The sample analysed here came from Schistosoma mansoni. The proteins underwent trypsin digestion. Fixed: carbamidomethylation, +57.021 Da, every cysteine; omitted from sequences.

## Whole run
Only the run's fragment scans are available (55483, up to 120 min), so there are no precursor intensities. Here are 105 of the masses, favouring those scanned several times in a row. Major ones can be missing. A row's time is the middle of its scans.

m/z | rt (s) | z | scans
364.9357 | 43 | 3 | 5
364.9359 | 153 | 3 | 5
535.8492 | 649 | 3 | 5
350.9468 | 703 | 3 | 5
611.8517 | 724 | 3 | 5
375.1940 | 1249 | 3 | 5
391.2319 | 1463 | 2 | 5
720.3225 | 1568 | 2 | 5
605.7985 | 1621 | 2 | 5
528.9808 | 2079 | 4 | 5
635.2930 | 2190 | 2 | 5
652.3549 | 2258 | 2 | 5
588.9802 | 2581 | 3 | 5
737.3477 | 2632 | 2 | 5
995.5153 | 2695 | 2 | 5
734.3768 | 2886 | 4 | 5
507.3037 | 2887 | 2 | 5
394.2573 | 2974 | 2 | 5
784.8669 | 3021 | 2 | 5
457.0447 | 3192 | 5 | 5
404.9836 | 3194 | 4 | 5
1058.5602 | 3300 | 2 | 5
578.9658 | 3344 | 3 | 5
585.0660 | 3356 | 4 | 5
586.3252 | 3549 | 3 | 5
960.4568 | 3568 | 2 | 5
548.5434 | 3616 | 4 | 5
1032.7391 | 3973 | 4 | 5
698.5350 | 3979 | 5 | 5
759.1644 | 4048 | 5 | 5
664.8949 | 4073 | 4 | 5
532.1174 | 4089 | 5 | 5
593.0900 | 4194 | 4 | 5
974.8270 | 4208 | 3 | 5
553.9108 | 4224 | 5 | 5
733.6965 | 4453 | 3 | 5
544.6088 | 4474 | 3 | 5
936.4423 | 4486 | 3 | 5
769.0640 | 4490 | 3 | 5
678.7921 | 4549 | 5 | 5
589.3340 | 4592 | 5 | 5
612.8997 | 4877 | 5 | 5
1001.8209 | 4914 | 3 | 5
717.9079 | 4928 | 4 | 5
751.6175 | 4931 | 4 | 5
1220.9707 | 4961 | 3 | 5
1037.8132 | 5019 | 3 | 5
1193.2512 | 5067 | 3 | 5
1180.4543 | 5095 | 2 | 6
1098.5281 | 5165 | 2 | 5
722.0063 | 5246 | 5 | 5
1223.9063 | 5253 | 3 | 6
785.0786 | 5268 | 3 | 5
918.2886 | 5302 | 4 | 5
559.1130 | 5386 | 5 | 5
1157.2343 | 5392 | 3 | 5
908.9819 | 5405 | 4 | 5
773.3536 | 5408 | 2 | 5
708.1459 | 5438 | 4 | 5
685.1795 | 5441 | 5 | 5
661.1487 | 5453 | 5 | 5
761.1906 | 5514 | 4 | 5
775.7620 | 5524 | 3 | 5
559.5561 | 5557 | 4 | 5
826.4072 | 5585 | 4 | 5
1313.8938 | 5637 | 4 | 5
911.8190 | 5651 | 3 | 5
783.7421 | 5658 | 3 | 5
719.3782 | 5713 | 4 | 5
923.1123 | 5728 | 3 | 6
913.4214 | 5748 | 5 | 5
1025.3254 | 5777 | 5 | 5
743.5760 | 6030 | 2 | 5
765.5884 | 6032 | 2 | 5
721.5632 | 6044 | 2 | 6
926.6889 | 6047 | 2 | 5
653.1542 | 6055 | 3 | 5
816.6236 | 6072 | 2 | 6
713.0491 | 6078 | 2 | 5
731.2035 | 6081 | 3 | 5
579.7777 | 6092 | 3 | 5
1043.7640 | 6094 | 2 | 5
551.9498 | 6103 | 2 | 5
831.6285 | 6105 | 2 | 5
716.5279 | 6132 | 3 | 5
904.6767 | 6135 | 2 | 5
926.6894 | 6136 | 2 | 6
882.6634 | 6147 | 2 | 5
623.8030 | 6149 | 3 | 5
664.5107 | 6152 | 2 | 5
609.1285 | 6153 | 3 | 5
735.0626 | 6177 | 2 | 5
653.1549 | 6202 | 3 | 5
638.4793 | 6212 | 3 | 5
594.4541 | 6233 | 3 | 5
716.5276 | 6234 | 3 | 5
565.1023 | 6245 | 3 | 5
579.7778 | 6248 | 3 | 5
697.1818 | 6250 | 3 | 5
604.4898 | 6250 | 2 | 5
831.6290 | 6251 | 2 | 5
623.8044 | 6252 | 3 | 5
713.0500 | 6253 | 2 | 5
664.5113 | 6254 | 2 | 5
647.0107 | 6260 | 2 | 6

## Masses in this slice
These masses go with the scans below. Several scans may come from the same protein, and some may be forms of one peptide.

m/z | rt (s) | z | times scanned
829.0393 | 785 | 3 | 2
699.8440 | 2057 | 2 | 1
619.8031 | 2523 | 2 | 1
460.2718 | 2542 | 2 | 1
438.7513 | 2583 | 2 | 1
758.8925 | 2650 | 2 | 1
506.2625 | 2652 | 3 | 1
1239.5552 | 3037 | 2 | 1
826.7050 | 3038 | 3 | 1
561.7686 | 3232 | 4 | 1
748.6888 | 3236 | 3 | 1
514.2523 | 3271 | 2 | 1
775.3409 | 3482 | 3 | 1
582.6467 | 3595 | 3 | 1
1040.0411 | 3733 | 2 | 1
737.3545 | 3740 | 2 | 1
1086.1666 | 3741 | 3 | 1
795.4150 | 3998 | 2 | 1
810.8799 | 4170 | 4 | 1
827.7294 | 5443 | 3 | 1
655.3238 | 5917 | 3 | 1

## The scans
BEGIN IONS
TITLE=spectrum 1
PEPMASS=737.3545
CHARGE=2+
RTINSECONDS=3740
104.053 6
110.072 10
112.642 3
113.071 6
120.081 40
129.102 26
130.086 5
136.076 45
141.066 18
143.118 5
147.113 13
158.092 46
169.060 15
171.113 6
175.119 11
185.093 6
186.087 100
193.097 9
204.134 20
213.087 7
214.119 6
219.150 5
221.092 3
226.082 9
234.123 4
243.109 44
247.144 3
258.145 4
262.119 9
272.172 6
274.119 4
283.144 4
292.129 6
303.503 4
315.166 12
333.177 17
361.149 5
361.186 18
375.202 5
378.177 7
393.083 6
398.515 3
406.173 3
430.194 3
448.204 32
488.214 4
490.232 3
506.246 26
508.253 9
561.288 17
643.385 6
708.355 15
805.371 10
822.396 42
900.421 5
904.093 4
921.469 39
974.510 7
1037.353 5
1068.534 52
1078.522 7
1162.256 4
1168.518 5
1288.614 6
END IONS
Fragment assignments:
186.087,b2+
1068.534,y9+
158.092,a2+
136.076,imm Y
243.109,b3+
822.396,y7+
120.081,imm F
921.469,y8+
448.204,y4+
129.102,y1-H2O+
204.134,y2+
361.186,int FVN
561.288,y5+
333.177,y3+
169.060,b2-NH3+
708.355,y6+
147.113,y1+
315.166,y3-H2O+
805.371,y7-NH3+
508.253,int FVNF
193.097,int GY-CO
226.082,b3-NH3+
262.119,int NF
378.177,a4+
214.119,int VN
292.129,int AGY
1288.614,y11+
219.150,int FV-CO
130.086,y1-NH3+
375.202,int NFI
234.123,int NF-CO
490.232,int NFID
221.092,int GY
406.173,b4+
247.144,int FV
430.194,y4-H2O+
Putative peptide: NAGYFVNFIDEGK
Estimated probability: 0.99
Alternatives: none in contention
From: Ubiquitin thioesterase (A0A3Q0KJM6)

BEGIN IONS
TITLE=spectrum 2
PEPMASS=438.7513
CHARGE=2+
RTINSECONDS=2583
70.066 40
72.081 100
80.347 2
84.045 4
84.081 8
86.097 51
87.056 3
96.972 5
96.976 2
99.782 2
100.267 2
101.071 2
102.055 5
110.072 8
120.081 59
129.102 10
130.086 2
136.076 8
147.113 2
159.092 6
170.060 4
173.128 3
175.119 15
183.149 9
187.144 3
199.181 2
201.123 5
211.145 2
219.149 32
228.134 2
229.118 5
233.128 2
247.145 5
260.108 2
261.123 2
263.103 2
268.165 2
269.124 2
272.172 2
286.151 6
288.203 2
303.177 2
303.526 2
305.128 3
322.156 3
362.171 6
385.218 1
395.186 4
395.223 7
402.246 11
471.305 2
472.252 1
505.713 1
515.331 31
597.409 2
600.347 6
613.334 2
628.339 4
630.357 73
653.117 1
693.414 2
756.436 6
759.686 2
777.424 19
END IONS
Fragment assignments:
72.081,imm V
630.357,y5+
120.081,imm F
86.097,imm L/I
219.149,a2+
515.331,y4+
777.424,y6+
175.119,y1+
402.246,y3+
286.151,y2-NH3+
362.171,b3+
247.145,b2+
201.123,int DL-CO
229.118,int DL
84.045,imm Q-NH3
303.177,y2+
101.071,imm Q
613.334,y5-NH3+
263.103,int FD
228.134,int VQ
385.218,y3-NH3+
Putative peptide: VFDLVQR
Estimated probability: 0.99
Alternatives: none in contention
From: Heat shock protein 70 (Hsp70)-interacting protein, putative (A0A5K4ES76)

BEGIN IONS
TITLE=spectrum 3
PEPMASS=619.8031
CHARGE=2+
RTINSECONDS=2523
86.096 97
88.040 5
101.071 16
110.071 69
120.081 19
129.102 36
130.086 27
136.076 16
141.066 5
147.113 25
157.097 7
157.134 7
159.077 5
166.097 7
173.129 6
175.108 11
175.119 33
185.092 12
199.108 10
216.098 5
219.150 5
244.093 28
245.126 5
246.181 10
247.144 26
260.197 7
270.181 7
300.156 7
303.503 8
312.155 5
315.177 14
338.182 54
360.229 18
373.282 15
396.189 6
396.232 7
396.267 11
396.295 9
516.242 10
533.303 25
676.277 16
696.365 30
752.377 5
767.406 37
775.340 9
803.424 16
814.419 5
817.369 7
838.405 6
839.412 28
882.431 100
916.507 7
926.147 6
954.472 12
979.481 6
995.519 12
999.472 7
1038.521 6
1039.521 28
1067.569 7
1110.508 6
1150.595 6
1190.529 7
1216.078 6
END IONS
Fragment assignments:
882.431,y8+
86.096,imm L/I
767.406,y7+
175.119,y1+
696.365,y6+
244.093,b3+
533.303,y5+
136.076,imm Y
315.177,y3-H2O+
995.519,y9+
300.156,int DAL
88.040,imm D
216.098,a3+
245.126,y2-NH3+
Putative peptide: GDALDAYTVASR
Estimated probability: 0.99
Alternatives: none in contention
From: Mothers against decapentaplegic homolog (Smad2, Q9GQN8)

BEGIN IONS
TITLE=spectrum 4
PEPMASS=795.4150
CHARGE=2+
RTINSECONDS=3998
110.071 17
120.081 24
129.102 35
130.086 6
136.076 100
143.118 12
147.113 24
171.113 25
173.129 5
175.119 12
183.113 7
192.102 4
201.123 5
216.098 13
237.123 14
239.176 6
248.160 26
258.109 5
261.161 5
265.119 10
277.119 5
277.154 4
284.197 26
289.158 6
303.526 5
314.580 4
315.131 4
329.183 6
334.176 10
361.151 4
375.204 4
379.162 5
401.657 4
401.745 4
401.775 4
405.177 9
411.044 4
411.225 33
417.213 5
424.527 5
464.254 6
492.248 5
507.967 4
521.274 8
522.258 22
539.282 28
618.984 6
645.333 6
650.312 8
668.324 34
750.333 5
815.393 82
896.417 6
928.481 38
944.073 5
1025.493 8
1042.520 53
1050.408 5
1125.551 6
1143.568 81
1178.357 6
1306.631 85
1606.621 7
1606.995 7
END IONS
Fragment assignments:
136.076,imm Y
1306.631,y10+
815.393,y6+
1143.568,y9+
1042.520,y8+
928.481,y7+
129.102,y1-H2O+
668.324,y5+
411.225,y3+
539.282,y4+
248.160,y2+
284.197,b3+
171.113,b2+
120.081,imm F
147.113,y1+
522.258,y4-NH3+
237.123,int YT-CO
216.098,int TN
143.118,a2+
265.119,int YT
334.176,int GIY
405.177,int FEQ
1025.493,y8-NH3+
521.274,y4-H2O+
650.312,y5-H2O+
130.086,y1-NH3+
329.183,int TNL
1125.551,y9-H2O+
261.161,int LF
379.162,int YTN
258.109,int EQ
492.248,int IYTN
277.119,int FE
277.154,int IY
375.204,int NLF
361.151,int YTN-H2O
Putative peptide: LGIYTNLFEQYTK
Estimated probability: 0.99
Alternatives: none in contention
From: Mitochondrial 2-oxoglutarate/malate carrier protein (G4V6B1)

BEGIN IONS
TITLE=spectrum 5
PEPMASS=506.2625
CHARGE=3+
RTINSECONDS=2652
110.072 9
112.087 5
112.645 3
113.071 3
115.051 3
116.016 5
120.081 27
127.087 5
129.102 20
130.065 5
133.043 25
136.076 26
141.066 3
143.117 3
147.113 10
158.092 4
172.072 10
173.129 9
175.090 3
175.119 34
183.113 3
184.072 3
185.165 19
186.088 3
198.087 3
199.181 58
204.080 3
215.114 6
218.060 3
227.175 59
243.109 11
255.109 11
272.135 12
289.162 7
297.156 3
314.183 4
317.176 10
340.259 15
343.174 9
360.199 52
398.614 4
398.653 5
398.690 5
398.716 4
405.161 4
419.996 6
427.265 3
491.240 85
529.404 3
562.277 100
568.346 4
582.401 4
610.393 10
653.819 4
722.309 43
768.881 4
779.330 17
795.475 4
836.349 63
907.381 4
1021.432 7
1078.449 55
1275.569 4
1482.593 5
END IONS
Fragment assignments:
562.277,y5+
491.240,y4+
836.349,y8+
227.175,b2+
199.181,a2+
1078.449,y12+
360.199,y3+
722.309,y6+
175.119,y1+
133.043,imm C(cam)
779.330,y7+
340.259,b3+
272.135,y2-NH3+
243.109,int GGGA
172.072,int GGG
610.393,b7+
343.174,y3-NH3+
289.162,y2+
1021.432,y11+
112.087,imm R-NH3
907.381,y9+
158.092,y1-NH3+
795.475,b10+
582.401,a7+
186.088,int AN
115.051,int GG
218.060,int GC
Putative peptide: ILIVGGGAGGCAMANR
Estimated probability: 0.99
Alternatives: none in contention
From: Sulfide:quinone oxidoreductase, mitochondrial (A0A3Q0KGN3)

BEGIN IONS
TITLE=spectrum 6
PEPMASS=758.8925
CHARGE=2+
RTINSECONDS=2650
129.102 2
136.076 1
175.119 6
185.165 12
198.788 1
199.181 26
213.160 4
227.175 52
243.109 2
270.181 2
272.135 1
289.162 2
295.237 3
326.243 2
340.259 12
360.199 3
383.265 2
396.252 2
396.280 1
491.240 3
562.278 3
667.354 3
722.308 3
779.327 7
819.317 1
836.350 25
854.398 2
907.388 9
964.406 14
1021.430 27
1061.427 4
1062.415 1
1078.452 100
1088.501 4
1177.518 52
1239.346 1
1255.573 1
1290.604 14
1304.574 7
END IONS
The same neutral mass as scan 5, at another charge and at about the same time. Shared peaks include that scan's y4+, y5+, y6+, y7+, y8+, y9+, y11+ and y12+.
Fragment assignments:
1078.452,y12+
227.175,b2+
1177.518,y13+
1021.430,y11+
199.181,a2+
836.350,y8+
1290.604,y14+
964.406,y10+
185.165,int IV-CO
340.259,b3+
907.388,y9+
779.327,y7+
175.119,y1+
1061.427,y12-NH3+
213.160,int IV
722.308,y6+
491.240,y4+
562.278,y5+
360.199,y3+
383.265,int LIVG
243.109,int GGGA
270.181,int IVG
289.162,y2+
326.243,int LIV
819.317,y8-NH3+
272.135,y2-NH3+
Putative peptide: ILIVGGGAGGCAMANR
Estimated probability: 0.99
Alternatives: none in contention
From: Sulfide:quinone oxidoreductase, mitochondrial (A0A3Q0KGN3)

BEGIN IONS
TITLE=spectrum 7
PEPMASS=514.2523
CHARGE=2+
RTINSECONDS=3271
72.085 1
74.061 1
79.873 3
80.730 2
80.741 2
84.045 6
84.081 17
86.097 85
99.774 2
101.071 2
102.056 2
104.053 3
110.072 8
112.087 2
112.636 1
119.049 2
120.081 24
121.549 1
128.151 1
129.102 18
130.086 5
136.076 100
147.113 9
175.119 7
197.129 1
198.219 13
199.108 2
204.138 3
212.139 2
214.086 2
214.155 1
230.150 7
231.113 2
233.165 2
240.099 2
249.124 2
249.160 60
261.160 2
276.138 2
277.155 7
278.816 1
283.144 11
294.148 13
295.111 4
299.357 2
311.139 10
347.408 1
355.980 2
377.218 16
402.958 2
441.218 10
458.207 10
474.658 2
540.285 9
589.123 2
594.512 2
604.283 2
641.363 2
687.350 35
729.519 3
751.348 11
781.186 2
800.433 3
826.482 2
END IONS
Fragment assignments:
136.076,imm Y
86.097,imm L/I
249.160,a2+
687.350,y5-CH4SO+
120.081,imm F
129.102,y1-H2O+
84.081,imm K-NH3
377.218,y3-CH4SO+
294.148,y2+
283.144,int FY-CO
751.348,y5+
311.139,int FY
458.207,int FYF
441.218,y3+
147.113,y1+
540.285,y4-CH4SO+
230.150,y2-CH4SO+
277.155,b2+
130.086,y1-NH3+
295.111,int FM(ox)
104.053,imm M
800.433,y6-CH4SO+
604.283,y4+
233.165,int IF-CO
261.160,int IF
276.138,y2-H2O+
Putative peptide: YIFYFM(ox)K
Estimated probability: 0.99
Alternatives: none in contention
From: Sulfide:quinone oxidoreductase, mitochondrial (A0A3Q0KGN3)

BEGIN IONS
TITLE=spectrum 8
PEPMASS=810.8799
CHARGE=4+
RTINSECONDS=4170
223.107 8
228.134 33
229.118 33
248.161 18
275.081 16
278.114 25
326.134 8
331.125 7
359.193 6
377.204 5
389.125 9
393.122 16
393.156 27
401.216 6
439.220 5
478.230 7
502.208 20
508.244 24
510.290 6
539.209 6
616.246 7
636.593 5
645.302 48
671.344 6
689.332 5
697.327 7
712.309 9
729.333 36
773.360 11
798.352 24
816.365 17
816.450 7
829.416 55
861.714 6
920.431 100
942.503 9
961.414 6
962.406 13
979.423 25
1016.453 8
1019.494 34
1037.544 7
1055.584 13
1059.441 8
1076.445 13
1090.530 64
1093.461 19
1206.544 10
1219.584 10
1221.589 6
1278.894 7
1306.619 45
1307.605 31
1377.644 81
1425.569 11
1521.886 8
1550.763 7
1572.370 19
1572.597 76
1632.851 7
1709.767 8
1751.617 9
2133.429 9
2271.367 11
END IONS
Fragment assignments:
920.431,y7+
1377.644,y12+
1090.530,y9+
645.302,y5+
1306.619,y11+
729.333,b6+
1019.494,y8+
229.118,int VE
228.134,b2+
278.114,int YN
979.423,b8+
508.244,y4+
798.352,b7-H2O+
502.208,b4+
1093.461,b9+
248.161,y2+
816.365,b7+
275.081,int NC
1076.445,b9-NH3+
962.406,b8-NH3+
773.360,y6+
1206.544,b10+
1219.584,y10+
389.125,int NCN
712.309,b6-NH3+
616.246,b5+
478.230,int NLSY
331.125,int DSQ
359.193,y3-H2O+
961.414,b8-H2O+
689.332,y12++
377.204,y3+
Putative peptide: NINCNLSYNLVEVDSQASEAVFQHMETK
Estimated probability: 0.99
Alternatives: none in contention
From: Sulfide:quinone oxidoreductase, mitochondrial (A0A3Q0KGN3)

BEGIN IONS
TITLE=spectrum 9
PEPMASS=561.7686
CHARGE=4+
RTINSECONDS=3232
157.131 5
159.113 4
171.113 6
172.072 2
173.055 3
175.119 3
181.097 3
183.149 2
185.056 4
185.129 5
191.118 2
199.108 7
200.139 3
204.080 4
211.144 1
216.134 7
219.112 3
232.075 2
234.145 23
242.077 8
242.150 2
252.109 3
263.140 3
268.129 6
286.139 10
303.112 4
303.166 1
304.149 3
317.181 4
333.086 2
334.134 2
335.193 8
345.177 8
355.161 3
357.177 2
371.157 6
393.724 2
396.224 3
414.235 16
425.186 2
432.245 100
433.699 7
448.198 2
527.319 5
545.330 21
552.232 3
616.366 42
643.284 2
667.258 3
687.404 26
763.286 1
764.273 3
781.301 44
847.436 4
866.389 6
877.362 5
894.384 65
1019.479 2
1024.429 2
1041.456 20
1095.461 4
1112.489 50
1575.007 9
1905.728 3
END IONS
Fragment assignments:
432.245,y4+
894.384,b7+
1112.489,b9+
781.301,b6+
616.366,y6+
687.404,y7+
234.145,y2+
545.330,y5+
1041.456,b8+
414.235,y4-H2O+
286.139,int LGD
335.193,y3+
199.108,int PT
216.134,y2-H2O+
171.113,int LG
866.389,a7+
371.157,b3-H2O+
185.129,int AL
527.319,y5-H2O+
877.362,b7-NH3+
303.112,int CAA
847.436,y8+
204.080,int CA-CO
1095.461,b9-NH3+
317.181,y3-H2O+
173.055,int GD
219.112,int FA
181.097,int PT-H2O
667.258,b5+
252.109,b2+
764.273,b6-NH3+
552.232,b4+
191.118,int FA-CO
183.149,int LP-CO
1019.479,y10+
242.150,int ALG
232.075,int CA
334.134,b5++
357.177,int ALGD
333.086,int GDC
1024.429,b8-NH3+
763.286,b6-H2O+
211.144,int LP
Putative peptide: HNHYDNIFALGDCAALPTSK
Estimated probability: 0.99
Alternatives: none in contention
From: Sulfide:quinone oxidoreductase, mitochondrial (A0A3Q0KGN3)

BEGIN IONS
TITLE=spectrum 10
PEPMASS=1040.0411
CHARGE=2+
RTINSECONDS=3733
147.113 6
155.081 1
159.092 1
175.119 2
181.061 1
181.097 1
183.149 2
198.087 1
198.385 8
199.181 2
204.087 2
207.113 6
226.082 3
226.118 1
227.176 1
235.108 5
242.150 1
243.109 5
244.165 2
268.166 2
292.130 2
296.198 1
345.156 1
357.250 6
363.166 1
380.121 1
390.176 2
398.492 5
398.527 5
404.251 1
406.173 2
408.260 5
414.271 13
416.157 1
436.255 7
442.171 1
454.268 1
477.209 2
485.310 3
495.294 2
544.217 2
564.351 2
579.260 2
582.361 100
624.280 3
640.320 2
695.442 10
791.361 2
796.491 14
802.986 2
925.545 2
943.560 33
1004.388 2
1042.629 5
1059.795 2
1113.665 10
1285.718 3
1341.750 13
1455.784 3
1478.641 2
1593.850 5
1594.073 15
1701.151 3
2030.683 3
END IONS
Fragment assignments:
582.361,y6+
943.560,y9+
796.491,y8+
1341.750,y14+
414.271,y4+
1113.665,y11+
695.442,y7+
436.255,int PAGPI
357.250,y3+
147.113,y1+
207.113,a2+
235.108,b2+
243.109,int QN
1042.629,y10+
1455.784,y15+
624.280,b5+
485.310,y5+
292.130,int YQ
390.176,int QNF
477.209,b4+
268.166,int GPI
406.173,int YQN
925.545,y9-H2O+
226.118,int PAG
345.156,b3-H2O+
155.081,int GP
363.166,b3+
Putative peptide: AYQNFNGGNAVFTLPAGPIK
Estimated probability: 0.99
Alternatives: none in contention
From: Sulfide:quinone oxidoreductase, mitochondrial (A0A3Q0KGN3)

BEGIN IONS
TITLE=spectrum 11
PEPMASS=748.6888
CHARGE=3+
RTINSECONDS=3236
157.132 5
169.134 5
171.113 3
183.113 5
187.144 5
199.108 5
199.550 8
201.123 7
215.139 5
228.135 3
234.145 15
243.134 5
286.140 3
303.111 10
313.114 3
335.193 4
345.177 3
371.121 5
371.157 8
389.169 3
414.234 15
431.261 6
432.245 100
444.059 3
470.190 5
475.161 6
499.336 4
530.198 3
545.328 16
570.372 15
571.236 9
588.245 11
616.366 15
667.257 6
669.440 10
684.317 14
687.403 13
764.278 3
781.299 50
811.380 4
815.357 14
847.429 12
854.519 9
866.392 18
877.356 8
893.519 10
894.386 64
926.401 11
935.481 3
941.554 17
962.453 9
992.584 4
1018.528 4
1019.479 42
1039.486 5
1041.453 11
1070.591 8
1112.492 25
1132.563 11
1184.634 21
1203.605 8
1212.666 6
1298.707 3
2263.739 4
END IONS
The same neutral mass as scan 9, at another charge and at about the same time. Shared peaks include that scan's y2+, y3+, y4+, y5+, y6+, y7+, y8+ and y10+.
Fragment assignments:
432.245,y4+
894.386,b7+
781.299,b6+
1019.479,y10+
1112.492,b9+
866.392,a7+
545.328,y5+
234.145,y2+
414.234,y4-H2O+
616.366,y6+
687.403,y7+
847.429,y8+
1041.453,b8+
1132.563,y11+
303.111,int CAA
962.453,y9+
877.356,b7-NH3+
371.157,b3-H2O+
1203.605,y12+
667.257,b5+
199.108,int PT
335.193,y3+
171.113,int LG
389.169,b3+
530.198,int NHYD
286.140,int LGD
764.278,b6-NH3+
228.135,int NI
Putative peptide: HNHYDNIFALGDCAALPTSK
Estimated probability: 0.99
Alternatives: none in contention
From: Sulfide:quinone oxidoreductase, mitochondrial (A0A3Q0KGN3)

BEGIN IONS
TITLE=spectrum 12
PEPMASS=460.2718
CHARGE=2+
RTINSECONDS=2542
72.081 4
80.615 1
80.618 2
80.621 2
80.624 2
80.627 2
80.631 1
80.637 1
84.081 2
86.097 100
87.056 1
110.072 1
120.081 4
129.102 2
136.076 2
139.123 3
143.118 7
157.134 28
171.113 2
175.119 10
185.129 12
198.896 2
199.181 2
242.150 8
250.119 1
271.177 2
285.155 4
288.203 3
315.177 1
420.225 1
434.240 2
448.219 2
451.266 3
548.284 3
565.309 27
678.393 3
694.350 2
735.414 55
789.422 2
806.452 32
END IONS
Fragment assignments:
86.097,imm L/I
735.414,y6+
806.452,y7+
157.134,a2+
565.309,y4+
185.129,b2+
175.119,y1+
242.150,b3+
143.118,int GI-CO
285.155,int GIN
548.284,y4-NH3+
451.266,y3+
678.393,y5+
288.203,y2+
271.177,y2-NH3+
789.422,y7-NH3+
434.240,y3-NH3+
171.113,int GI
448.219,int GINY
136.076,imm Y
87.056,imm N
Putative peptide: LAGINYIR
Estimated probability: 0.99
Alternatives: none in contention
From: ATP synthase subunit epsilon, mitochondrial (A0A3Q0KGX6)

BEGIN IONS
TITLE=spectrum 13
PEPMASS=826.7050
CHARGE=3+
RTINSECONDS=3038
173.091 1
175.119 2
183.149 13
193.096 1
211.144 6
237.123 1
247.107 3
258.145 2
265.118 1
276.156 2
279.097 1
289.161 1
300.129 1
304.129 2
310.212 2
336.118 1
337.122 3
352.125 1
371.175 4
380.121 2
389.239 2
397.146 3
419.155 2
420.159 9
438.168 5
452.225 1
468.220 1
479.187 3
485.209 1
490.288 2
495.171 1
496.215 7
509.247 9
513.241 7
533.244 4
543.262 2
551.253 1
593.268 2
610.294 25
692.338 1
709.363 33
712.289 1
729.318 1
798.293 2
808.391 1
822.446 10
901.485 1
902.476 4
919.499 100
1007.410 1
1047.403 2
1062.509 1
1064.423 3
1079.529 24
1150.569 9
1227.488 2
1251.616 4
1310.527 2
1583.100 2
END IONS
Fragment assignments:
919.499,y8+
709.363,y6+
610.294,y5+
1079.529,y9+
183.149,int PI-CO
822.446,y7+
509.247,y4+
1150.569,y10+
496.215,b6-NH3+
513.241,b6+
211.144,int PI
1251.616,y11+
371.175,int CPI
902.476,y8-NH3+
1064.423,b11+
397.146,b5-NH3+
247.107,int YT-H2O
175.119,y1+
310.212,int PIV
1310.527,b13-H2O+
258.145,int VTG
1047.403,b11-NH3+
1227.488,b12+
593.268,y5-NH3+
173.091,int TA
265.118,int YT
495.171,int SEYD
901.485,y8-H2O+
237.123,int YT-CO
692.338,y6-NH3+
452.225,y3+
729.318,b8+
289.161,y2+
1062.509,y9-NH3+
712.289,b8-NH3+
336.118,int YDG
1007.410,b10+
279.097,int YD
300.129,b4+
Putative peptide: GGQGNVSEYDGYTACPIVTGYNR
Estimated probability: 0.99
Alternatives: none in contention
From: Sulfide:quinone oxidoreductase, mitochondrial (A0A3Q0KGN3)

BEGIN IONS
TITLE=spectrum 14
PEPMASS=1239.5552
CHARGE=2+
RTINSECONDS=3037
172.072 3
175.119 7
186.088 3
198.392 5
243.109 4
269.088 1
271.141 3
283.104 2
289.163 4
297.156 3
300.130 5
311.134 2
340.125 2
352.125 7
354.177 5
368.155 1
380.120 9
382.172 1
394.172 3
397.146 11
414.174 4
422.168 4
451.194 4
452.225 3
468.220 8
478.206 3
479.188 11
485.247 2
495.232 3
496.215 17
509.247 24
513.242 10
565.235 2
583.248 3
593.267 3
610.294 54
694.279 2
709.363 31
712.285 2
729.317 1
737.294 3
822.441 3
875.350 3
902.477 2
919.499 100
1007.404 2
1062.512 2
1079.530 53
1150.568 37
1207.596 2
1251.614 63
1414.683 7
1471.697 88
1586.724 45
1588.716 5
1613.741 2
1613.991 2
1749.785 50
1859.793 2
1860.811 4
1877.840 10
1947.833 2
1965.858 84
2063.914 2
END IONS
Same neutral mass as scan 13, in a different charge state and at about the same time. The peaks in common include scan 13's y4+, y5+, y6+, y7+, y8+, y9+, y10+ and y11+.
Fragment assignments:
919.499,y8+
1471.697,y13+
1965.858,y17+
1251.614,y11+
610.294,y5+
1079.530,y9+
1749.785,y15+
1586.724,y14+
1150.568,y10+
709.363,y6+
509.247,y4+
496.215,b6-NH3+
397.146,b5-NH3+
513.242,b6+
175.119,y1+
1414.683,y12+
300.130,b4+
289.163,y2+
243.109,b3+
414.174,b5+
1860.811,y16-H2O+
583.248,b7-NH3+
593.267,y5-NH3+
822.441,y7+
186.088,int GQ
875.350,b9-NH3+
271.141,int GNV
452.225,y3+
495.232,b6-H2O+
172.072,int GN
902.477,y8-NH3+
1062.512,y9-NH3+
1007.404,b10+
283.104,b4-NH3+
712.285,b8-NH3+
485.247,a6+
729.317,b8+
Putative peptide: GGQGNVSEYDGYTACPIVTGYNR
Estimated probability: 0.99
Alternatives: none in contention
From: Sulfide:quinone oxidoreductase, mitochondrial (A0A3Q0KGN3)

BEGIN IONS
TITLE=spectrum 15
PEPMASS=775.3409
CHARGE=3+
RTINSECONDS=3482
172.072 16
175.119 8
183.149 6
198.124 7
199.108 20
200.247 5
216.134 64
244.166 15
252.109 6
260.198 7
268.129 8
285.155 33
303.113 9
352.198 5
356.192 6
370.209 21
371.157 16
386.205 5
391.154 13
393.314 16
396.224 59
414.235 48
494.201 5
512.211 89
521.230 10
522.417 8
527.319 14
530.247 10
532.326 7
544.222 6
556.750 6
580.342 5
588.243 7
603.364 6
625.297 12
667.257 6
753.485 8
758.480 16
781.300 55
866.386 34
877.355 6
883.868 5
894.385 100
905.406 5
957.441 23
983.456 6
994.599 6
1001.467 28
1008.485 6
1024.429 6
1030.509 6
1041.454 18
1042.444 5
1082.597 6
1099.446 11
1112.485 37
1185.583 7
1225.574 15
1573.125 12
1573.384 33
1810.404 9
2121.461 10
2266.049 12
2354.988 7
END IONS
Relative to scan 9, the neutral mass is about 79.96 Da heavier. The peaks in common include scan 9's b2+, b5+, b6+, b7+, b8+ and b9+. Moved by the same mass: that scan's y4+ to 512.211, y5+ to 625.297, y10+ to 1099.446.
Fragment assignments:
894.385,b7+
512.211,y4+
216.134,y2-H3PO4+
781.300,b6+
414.235,y4-H3PO4+
1112.485,b9+
866.386,a7+
1001.467,y10-H3PO4+
199.108,int PT
1041.454,b8+
371.157,b3-H2O+
1225.574,b10+
527.319,y5-H3PO4+
391.154,b6++
625.297,y5+
1099.446,y10+
521.230,b8++
303.113,int CAA
1185.583,y12-H3PO4+
556.750,b9++
252.109,b2+
667.257,b5+
877.355,b7-NH3+
1024.429,b8-NH3+
494.201,y4-H2O+
Putative peptide: HNHYDNIFALGDCAALPTS(ph)K
Estimated probability: 0.98
Alternatives: none in contention
From: Sulfide:quinone oxidoreductase, mitochondrial (A0A3Q0KGN3)

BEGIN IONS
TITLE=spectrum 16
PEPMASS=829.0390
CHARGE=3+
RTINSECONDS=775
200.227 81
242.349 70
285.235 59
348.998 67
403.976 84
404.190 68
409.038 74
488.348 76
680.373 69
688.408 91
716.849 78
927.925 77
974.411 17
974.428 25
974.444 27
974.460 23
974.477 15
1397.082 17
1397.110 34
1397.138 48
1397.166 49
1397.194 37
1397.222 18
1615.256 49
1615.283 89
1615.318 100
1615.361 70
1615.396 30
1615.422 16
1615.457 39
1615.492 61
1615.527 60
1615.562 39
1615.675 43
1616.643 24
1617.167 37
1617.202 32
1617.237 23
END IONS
Fragment assignments: none made
Putative peptide: none found

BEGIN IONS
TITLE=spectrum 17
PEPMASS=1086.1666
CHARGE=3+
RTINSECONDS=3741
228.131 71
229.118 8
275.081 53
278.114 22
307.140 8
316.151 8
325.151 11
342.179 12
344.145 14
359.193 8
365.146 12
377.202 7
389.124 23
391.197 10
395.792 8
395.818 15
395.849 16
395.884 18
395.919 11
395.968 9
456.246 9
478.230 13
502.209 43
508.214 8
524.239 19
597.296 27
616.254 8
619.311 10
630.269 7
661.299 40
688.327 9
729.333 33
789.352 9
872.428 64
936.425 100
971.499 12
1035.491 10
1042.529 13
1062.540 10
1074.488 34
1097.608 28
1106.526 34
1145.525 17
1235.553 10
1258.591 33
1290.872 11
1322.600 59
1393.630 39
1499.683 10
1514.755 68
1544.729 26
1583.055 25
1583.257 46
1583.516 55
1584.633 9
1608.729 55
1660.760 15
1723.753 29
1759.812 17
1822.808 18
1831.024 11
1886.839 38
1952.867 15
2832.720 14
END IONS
Against scan 8, the neutral mass is about 15.99 Da heavier. Recurring here: scan 8's b2+, b4+, b5+, b6+ and y3+. Moved by the same mass: that scan's y4+ to 524.239, y5+ to 661.299, y6+ to 789.352, y7+ to 936.425, y8+ to 1035.491.
Fragment assignments:
936.425,y7+
228.131,b2+
872.428,y7-CH4SO+
1322.600,y11+
1608.729,y14+
275.081,int NC
502.209,b4+
661.299,y5+
1393.630,y12+
1106.526,y9+
729.333,b6+
1723.753,y15+
597.296,y5-CH4SO+
1544.729,y14-CH4SO+
389.124,int NCN
278.114,int YN
524.239,y4+
1822.808,y16+
344.145,int EVD
1042.529,y9-CH4SO+
478.230,int NLSY
365.146,int SYN
342.179,b3+
325.151,b3-NH3+
1035.491,y8+
1235.553,y10+
391.197,int YNL
789.352,y6+
688.327,y12-H2O++
456.246,int NLVE
359.193,y3-H2O+
616.254,b5+
229.118,int VE
377.202,y3+
Putative peptide: NINCNLSYNLVEVDSQASEAVFQHM(ox)ETK
Estimated probability: 0.99
Alternatives: none in contention
From: Sulfide:quinone oxidoreductase, mitochondrial (A0A3Q0KGN3)

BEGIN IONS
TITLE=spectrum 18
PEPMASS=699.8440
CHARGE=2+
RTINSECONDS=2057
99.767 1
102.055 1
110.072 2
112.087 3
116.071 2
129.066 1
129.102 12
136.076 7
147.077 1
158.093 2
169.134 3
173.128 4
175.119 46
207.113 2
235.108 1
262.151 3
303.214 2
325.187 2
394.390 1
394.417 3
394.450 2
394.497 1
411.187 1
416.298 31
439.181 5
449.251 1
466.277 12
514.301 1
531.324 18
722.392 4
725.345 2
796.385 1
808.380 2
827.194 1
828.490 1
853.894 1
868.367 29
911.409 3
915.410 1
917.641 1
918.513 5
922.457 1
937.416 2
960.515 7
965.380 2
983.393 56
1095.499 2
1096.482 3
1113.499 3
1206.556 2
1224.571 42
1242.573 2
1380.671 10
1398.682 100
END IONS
Fragment assignments:
1398.682,precursor+
983.393,b8+
416.298,y3+
868.367,b7+
531.324,y4+
129.102,y1-H2O+
112.087,imm R-NH3
1096.482,b9+
110.072,imm H
965.380,b8-H2O+
303.214,y2+
102.055,a1+
514.301,y4-NH3+
Putative peptide: ELEETHEDLRK
Estimated probability: 0.30
Alternatives: anything else (confidence 0.70)
From: Reverse transcriptase domain-containing protein (A0A5K4F595), if the peptide is right

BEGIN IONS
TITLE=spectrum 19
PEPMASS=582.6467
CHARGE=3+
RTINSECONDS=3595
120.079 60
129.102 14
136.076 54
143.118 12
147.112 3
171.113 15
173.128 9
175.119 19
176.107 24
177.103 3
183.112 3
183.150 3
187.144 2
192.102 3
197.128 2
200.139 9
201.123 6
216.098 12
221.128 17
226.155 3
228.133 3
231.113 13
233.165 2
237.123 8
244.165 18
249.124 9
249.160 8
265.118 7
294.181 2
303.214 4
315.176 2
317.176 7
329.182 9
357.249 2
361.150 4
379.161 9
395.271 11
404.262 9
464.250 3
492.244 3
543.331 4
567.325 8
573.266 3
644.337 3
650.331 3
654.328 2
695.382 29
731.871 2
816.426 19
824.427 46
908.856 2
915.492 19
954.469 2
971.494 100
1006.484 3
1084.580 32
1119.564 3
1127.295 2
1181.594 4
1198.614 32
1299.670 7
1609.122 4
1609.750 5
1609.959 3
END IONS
Relative to scan 4, the neutral mass is about 156.10 Da heavier. Shared peaks include scan 4's b2+. Moved by the same mass: scan 4's y1+ to 303.214 (y2+ here), y2+ to 404.262 (y3+ here), y3+ to 567.325 (y4+ here), y4+ to 695.382 (y5+ here), y5+ to 824.427 (y6+ here).
Fragment assignments:
971.494,y7+
120.079,imm F
136.076,imm Y
824.427,y6+
1198.614,y9+
1084.580,y8+
695.382,y5+
175.119,y1+
171.113,b2+
143.118,a2+
216.098,int TN
379.161,int YTN
329.182,int TNL
200.139,int NL-CO
404.262,y3+
567.325,y4+
237.123,int YT-CO
1299.670,y10+
265.118,int YT
1181.594,y9-NH3+
303.214,y2+
361.150,int YTN-H2O
644.337,b6-H2O+
492.244,int IYTN
228.133,int NL
954.469,y7-NH3+
731.871,y11++
Putative peptide: LGIYTNLFEQYTKR
Estimated probability: 0.99
Alternatives: none in contention
From: Mitochondrial 2-oxoglutarate/malate carrier protein (G4V6B1)

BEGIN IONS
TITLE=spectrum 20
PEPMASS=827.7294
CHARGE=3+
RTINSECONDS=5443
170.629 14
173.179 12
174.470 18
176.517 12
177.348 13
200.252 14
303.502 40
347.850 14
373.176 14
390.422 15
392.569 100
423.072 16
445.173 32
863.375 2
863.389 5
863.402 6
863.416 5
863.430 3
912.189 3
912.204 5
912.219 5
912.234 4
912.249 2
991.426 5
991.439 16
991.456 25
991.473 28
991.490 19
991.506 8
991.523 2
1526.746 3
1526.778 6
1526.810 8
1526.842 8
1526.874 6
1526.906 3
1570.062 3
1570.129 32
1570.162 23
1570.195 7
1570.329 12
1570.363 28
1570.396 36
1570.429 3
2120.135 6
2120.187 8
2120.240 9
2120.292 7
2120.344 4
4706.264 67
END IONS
Fragment assignments:
445.173,b4+
991.473,y9+
863.416,y7+
Putative peptide: (pyro)-QFADFSQELGLASLGASEEEITR
Estimated probability: 0.60
Alternatives: anything else (confidence 0.40)
From: Tyrosine 3-monooxygenase (TH, O17446), if the peptide is right

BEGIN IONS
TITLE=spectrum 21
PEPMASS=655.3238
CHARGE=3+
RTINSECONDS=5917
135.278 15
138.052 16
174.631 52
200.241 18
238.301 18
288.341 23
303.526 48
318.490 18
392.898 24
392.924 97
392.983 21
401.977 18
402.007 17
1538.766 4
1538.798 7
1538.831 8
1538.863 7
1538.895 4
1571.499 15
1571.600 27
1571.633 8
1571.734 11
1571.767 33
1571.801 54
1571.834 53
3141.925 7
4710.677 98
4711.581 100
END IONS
Fragment assignments:
1571.734,y13+
Putative peptide: YKTTKIVHCEVNNDDK
Estimated probability: 0.55
Alternatives: anything else (confidence 0.45)
From: Reverse transcriptase domain-containing protein (A0A5K4F595), if the peptide is right

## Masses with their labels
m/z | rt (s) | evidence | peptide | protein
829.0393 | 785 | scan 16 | unassigned | -
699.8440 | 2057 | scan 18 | ELEETHEDLRK (only a guess) | Reverse transcriptase domain-containing protein (A0A5K4F595), if the peptide is right
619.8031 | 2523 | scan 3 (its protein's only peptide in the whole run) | GDALDAYTVASR | Smad2 (rests on one peptide)
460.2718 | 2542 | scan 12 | LAGINYIR | ATP synthase subunit epsilon, mitochondrial (A0A3Q0KGX6)
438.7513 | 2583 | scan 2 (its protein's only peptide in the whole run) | VFDLVQR | Heat shock protein 70 (Hsp70)-interacting protein, putative (A0A5K4ES76) (rests on one peptide)
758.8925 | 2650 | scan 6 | ILIVGGGAGGCAMANR | Sulfide:quinone oxidoreductase, mitochondrial (A0A3Q0KGN3)
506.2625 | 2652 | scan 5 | ILIVGGGAGGCAMANR | Sulfide:quinone oxidoreductase, mitochondrial (A0A3Q0KGN3)
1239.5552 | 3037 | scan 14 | GGQGNVSEYDGYTACPIVTGYNR | Sulfide:quinone oxidoreductase, mitochondrial (A0A3Q0KGN3)
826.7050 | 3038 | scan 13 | GGQGNVSEYDGYTACPIVTGYNR | Sulfide:quinone oxidoreductase, mitochondrial (A0A3Q0KGN3)
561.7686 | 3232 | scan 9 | HNHYDNIFALGDCAALPTSK | Sulfide:quinone oxidoreductase, mitochondrial (A0A3Q0KGN3)
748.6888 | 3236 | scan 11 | HNHYDNIFALGDCAALPTSK | Sulfide:quinone oxidoreductase, mitochondrial (A0A3Q0KGN3)
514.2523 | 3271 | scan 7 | YIFYFM(ox)K | Sulfide:quinone oxidoreductase, mitochondrial (A0A3Q0KGN3)
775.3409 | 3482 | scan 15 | HNHYDNIFALGDCAALPTS(ph)K | Sulfide:quinone oxidoreductase, mitochondrial (A0A3Q0KGN3)
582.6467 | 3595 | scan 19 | LGIYTNLFEQYTKR | Mitochondrial 2-oxoglutarate/malate carrier protein (G4V6B1)
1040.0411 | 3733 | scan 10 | AYQNFNGGNAVFTLPAGPIK | Sulfide:quinone oxidoreductase, mitochondrial (A0A3Q0KGN3)
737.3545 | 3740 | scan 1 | NAGYFVNFIDEGK | Ubiquitin thioesterase (A0A3Q0KJM6)
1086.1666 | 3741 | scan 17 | NINCNLSYNLVEVDSQASEAVFQHM(ox)ETK | Sulfide:quinone oxidoreductase, mitochondrial (A0A3Q0KGN3)
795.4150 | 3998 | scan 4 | LGIYTNLFEQYTK | Mitochondrial 2-oxoglutarate/malate carrier protein (G4V6B1)
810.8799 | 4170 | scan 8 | NINCNLSYNLVEVDSQASEAVFQHMETK | Sulfide:quinone oxidoreductase, mitochondrial (A0A3Q0KGN3)
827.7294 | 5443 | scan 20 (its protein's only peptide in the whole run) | (pyro)-QFADFSQELGLASLGASEEEITR (uncertain) | TH, if the peptide is right (rests on one peptide)
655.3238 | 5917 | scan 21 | YKTTKIVHCEVNNDDK (uncertain) | Reverse transcriptase domain-containing protein (A0A5K4F595), if the peptide is right

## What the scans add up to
- Scans 4 and 19: 2 peptides of Mitochondrial 2-oxoglutarate/malate carrier protein (G4V6B1). These scans cover residues 90-103 of its 314 residues.
- Scans 5, 6, 7, 8, 9, 10, 11, 13, 14, 15 and 17: 6 peptides of Sulfide:quinone oxidoreductase, mitochondrial (A0A3Q0KGN3). These scans cover residues 52-67, 215-234, 288-315, 361-380, 402-424 and 449-455 of its 494 residues.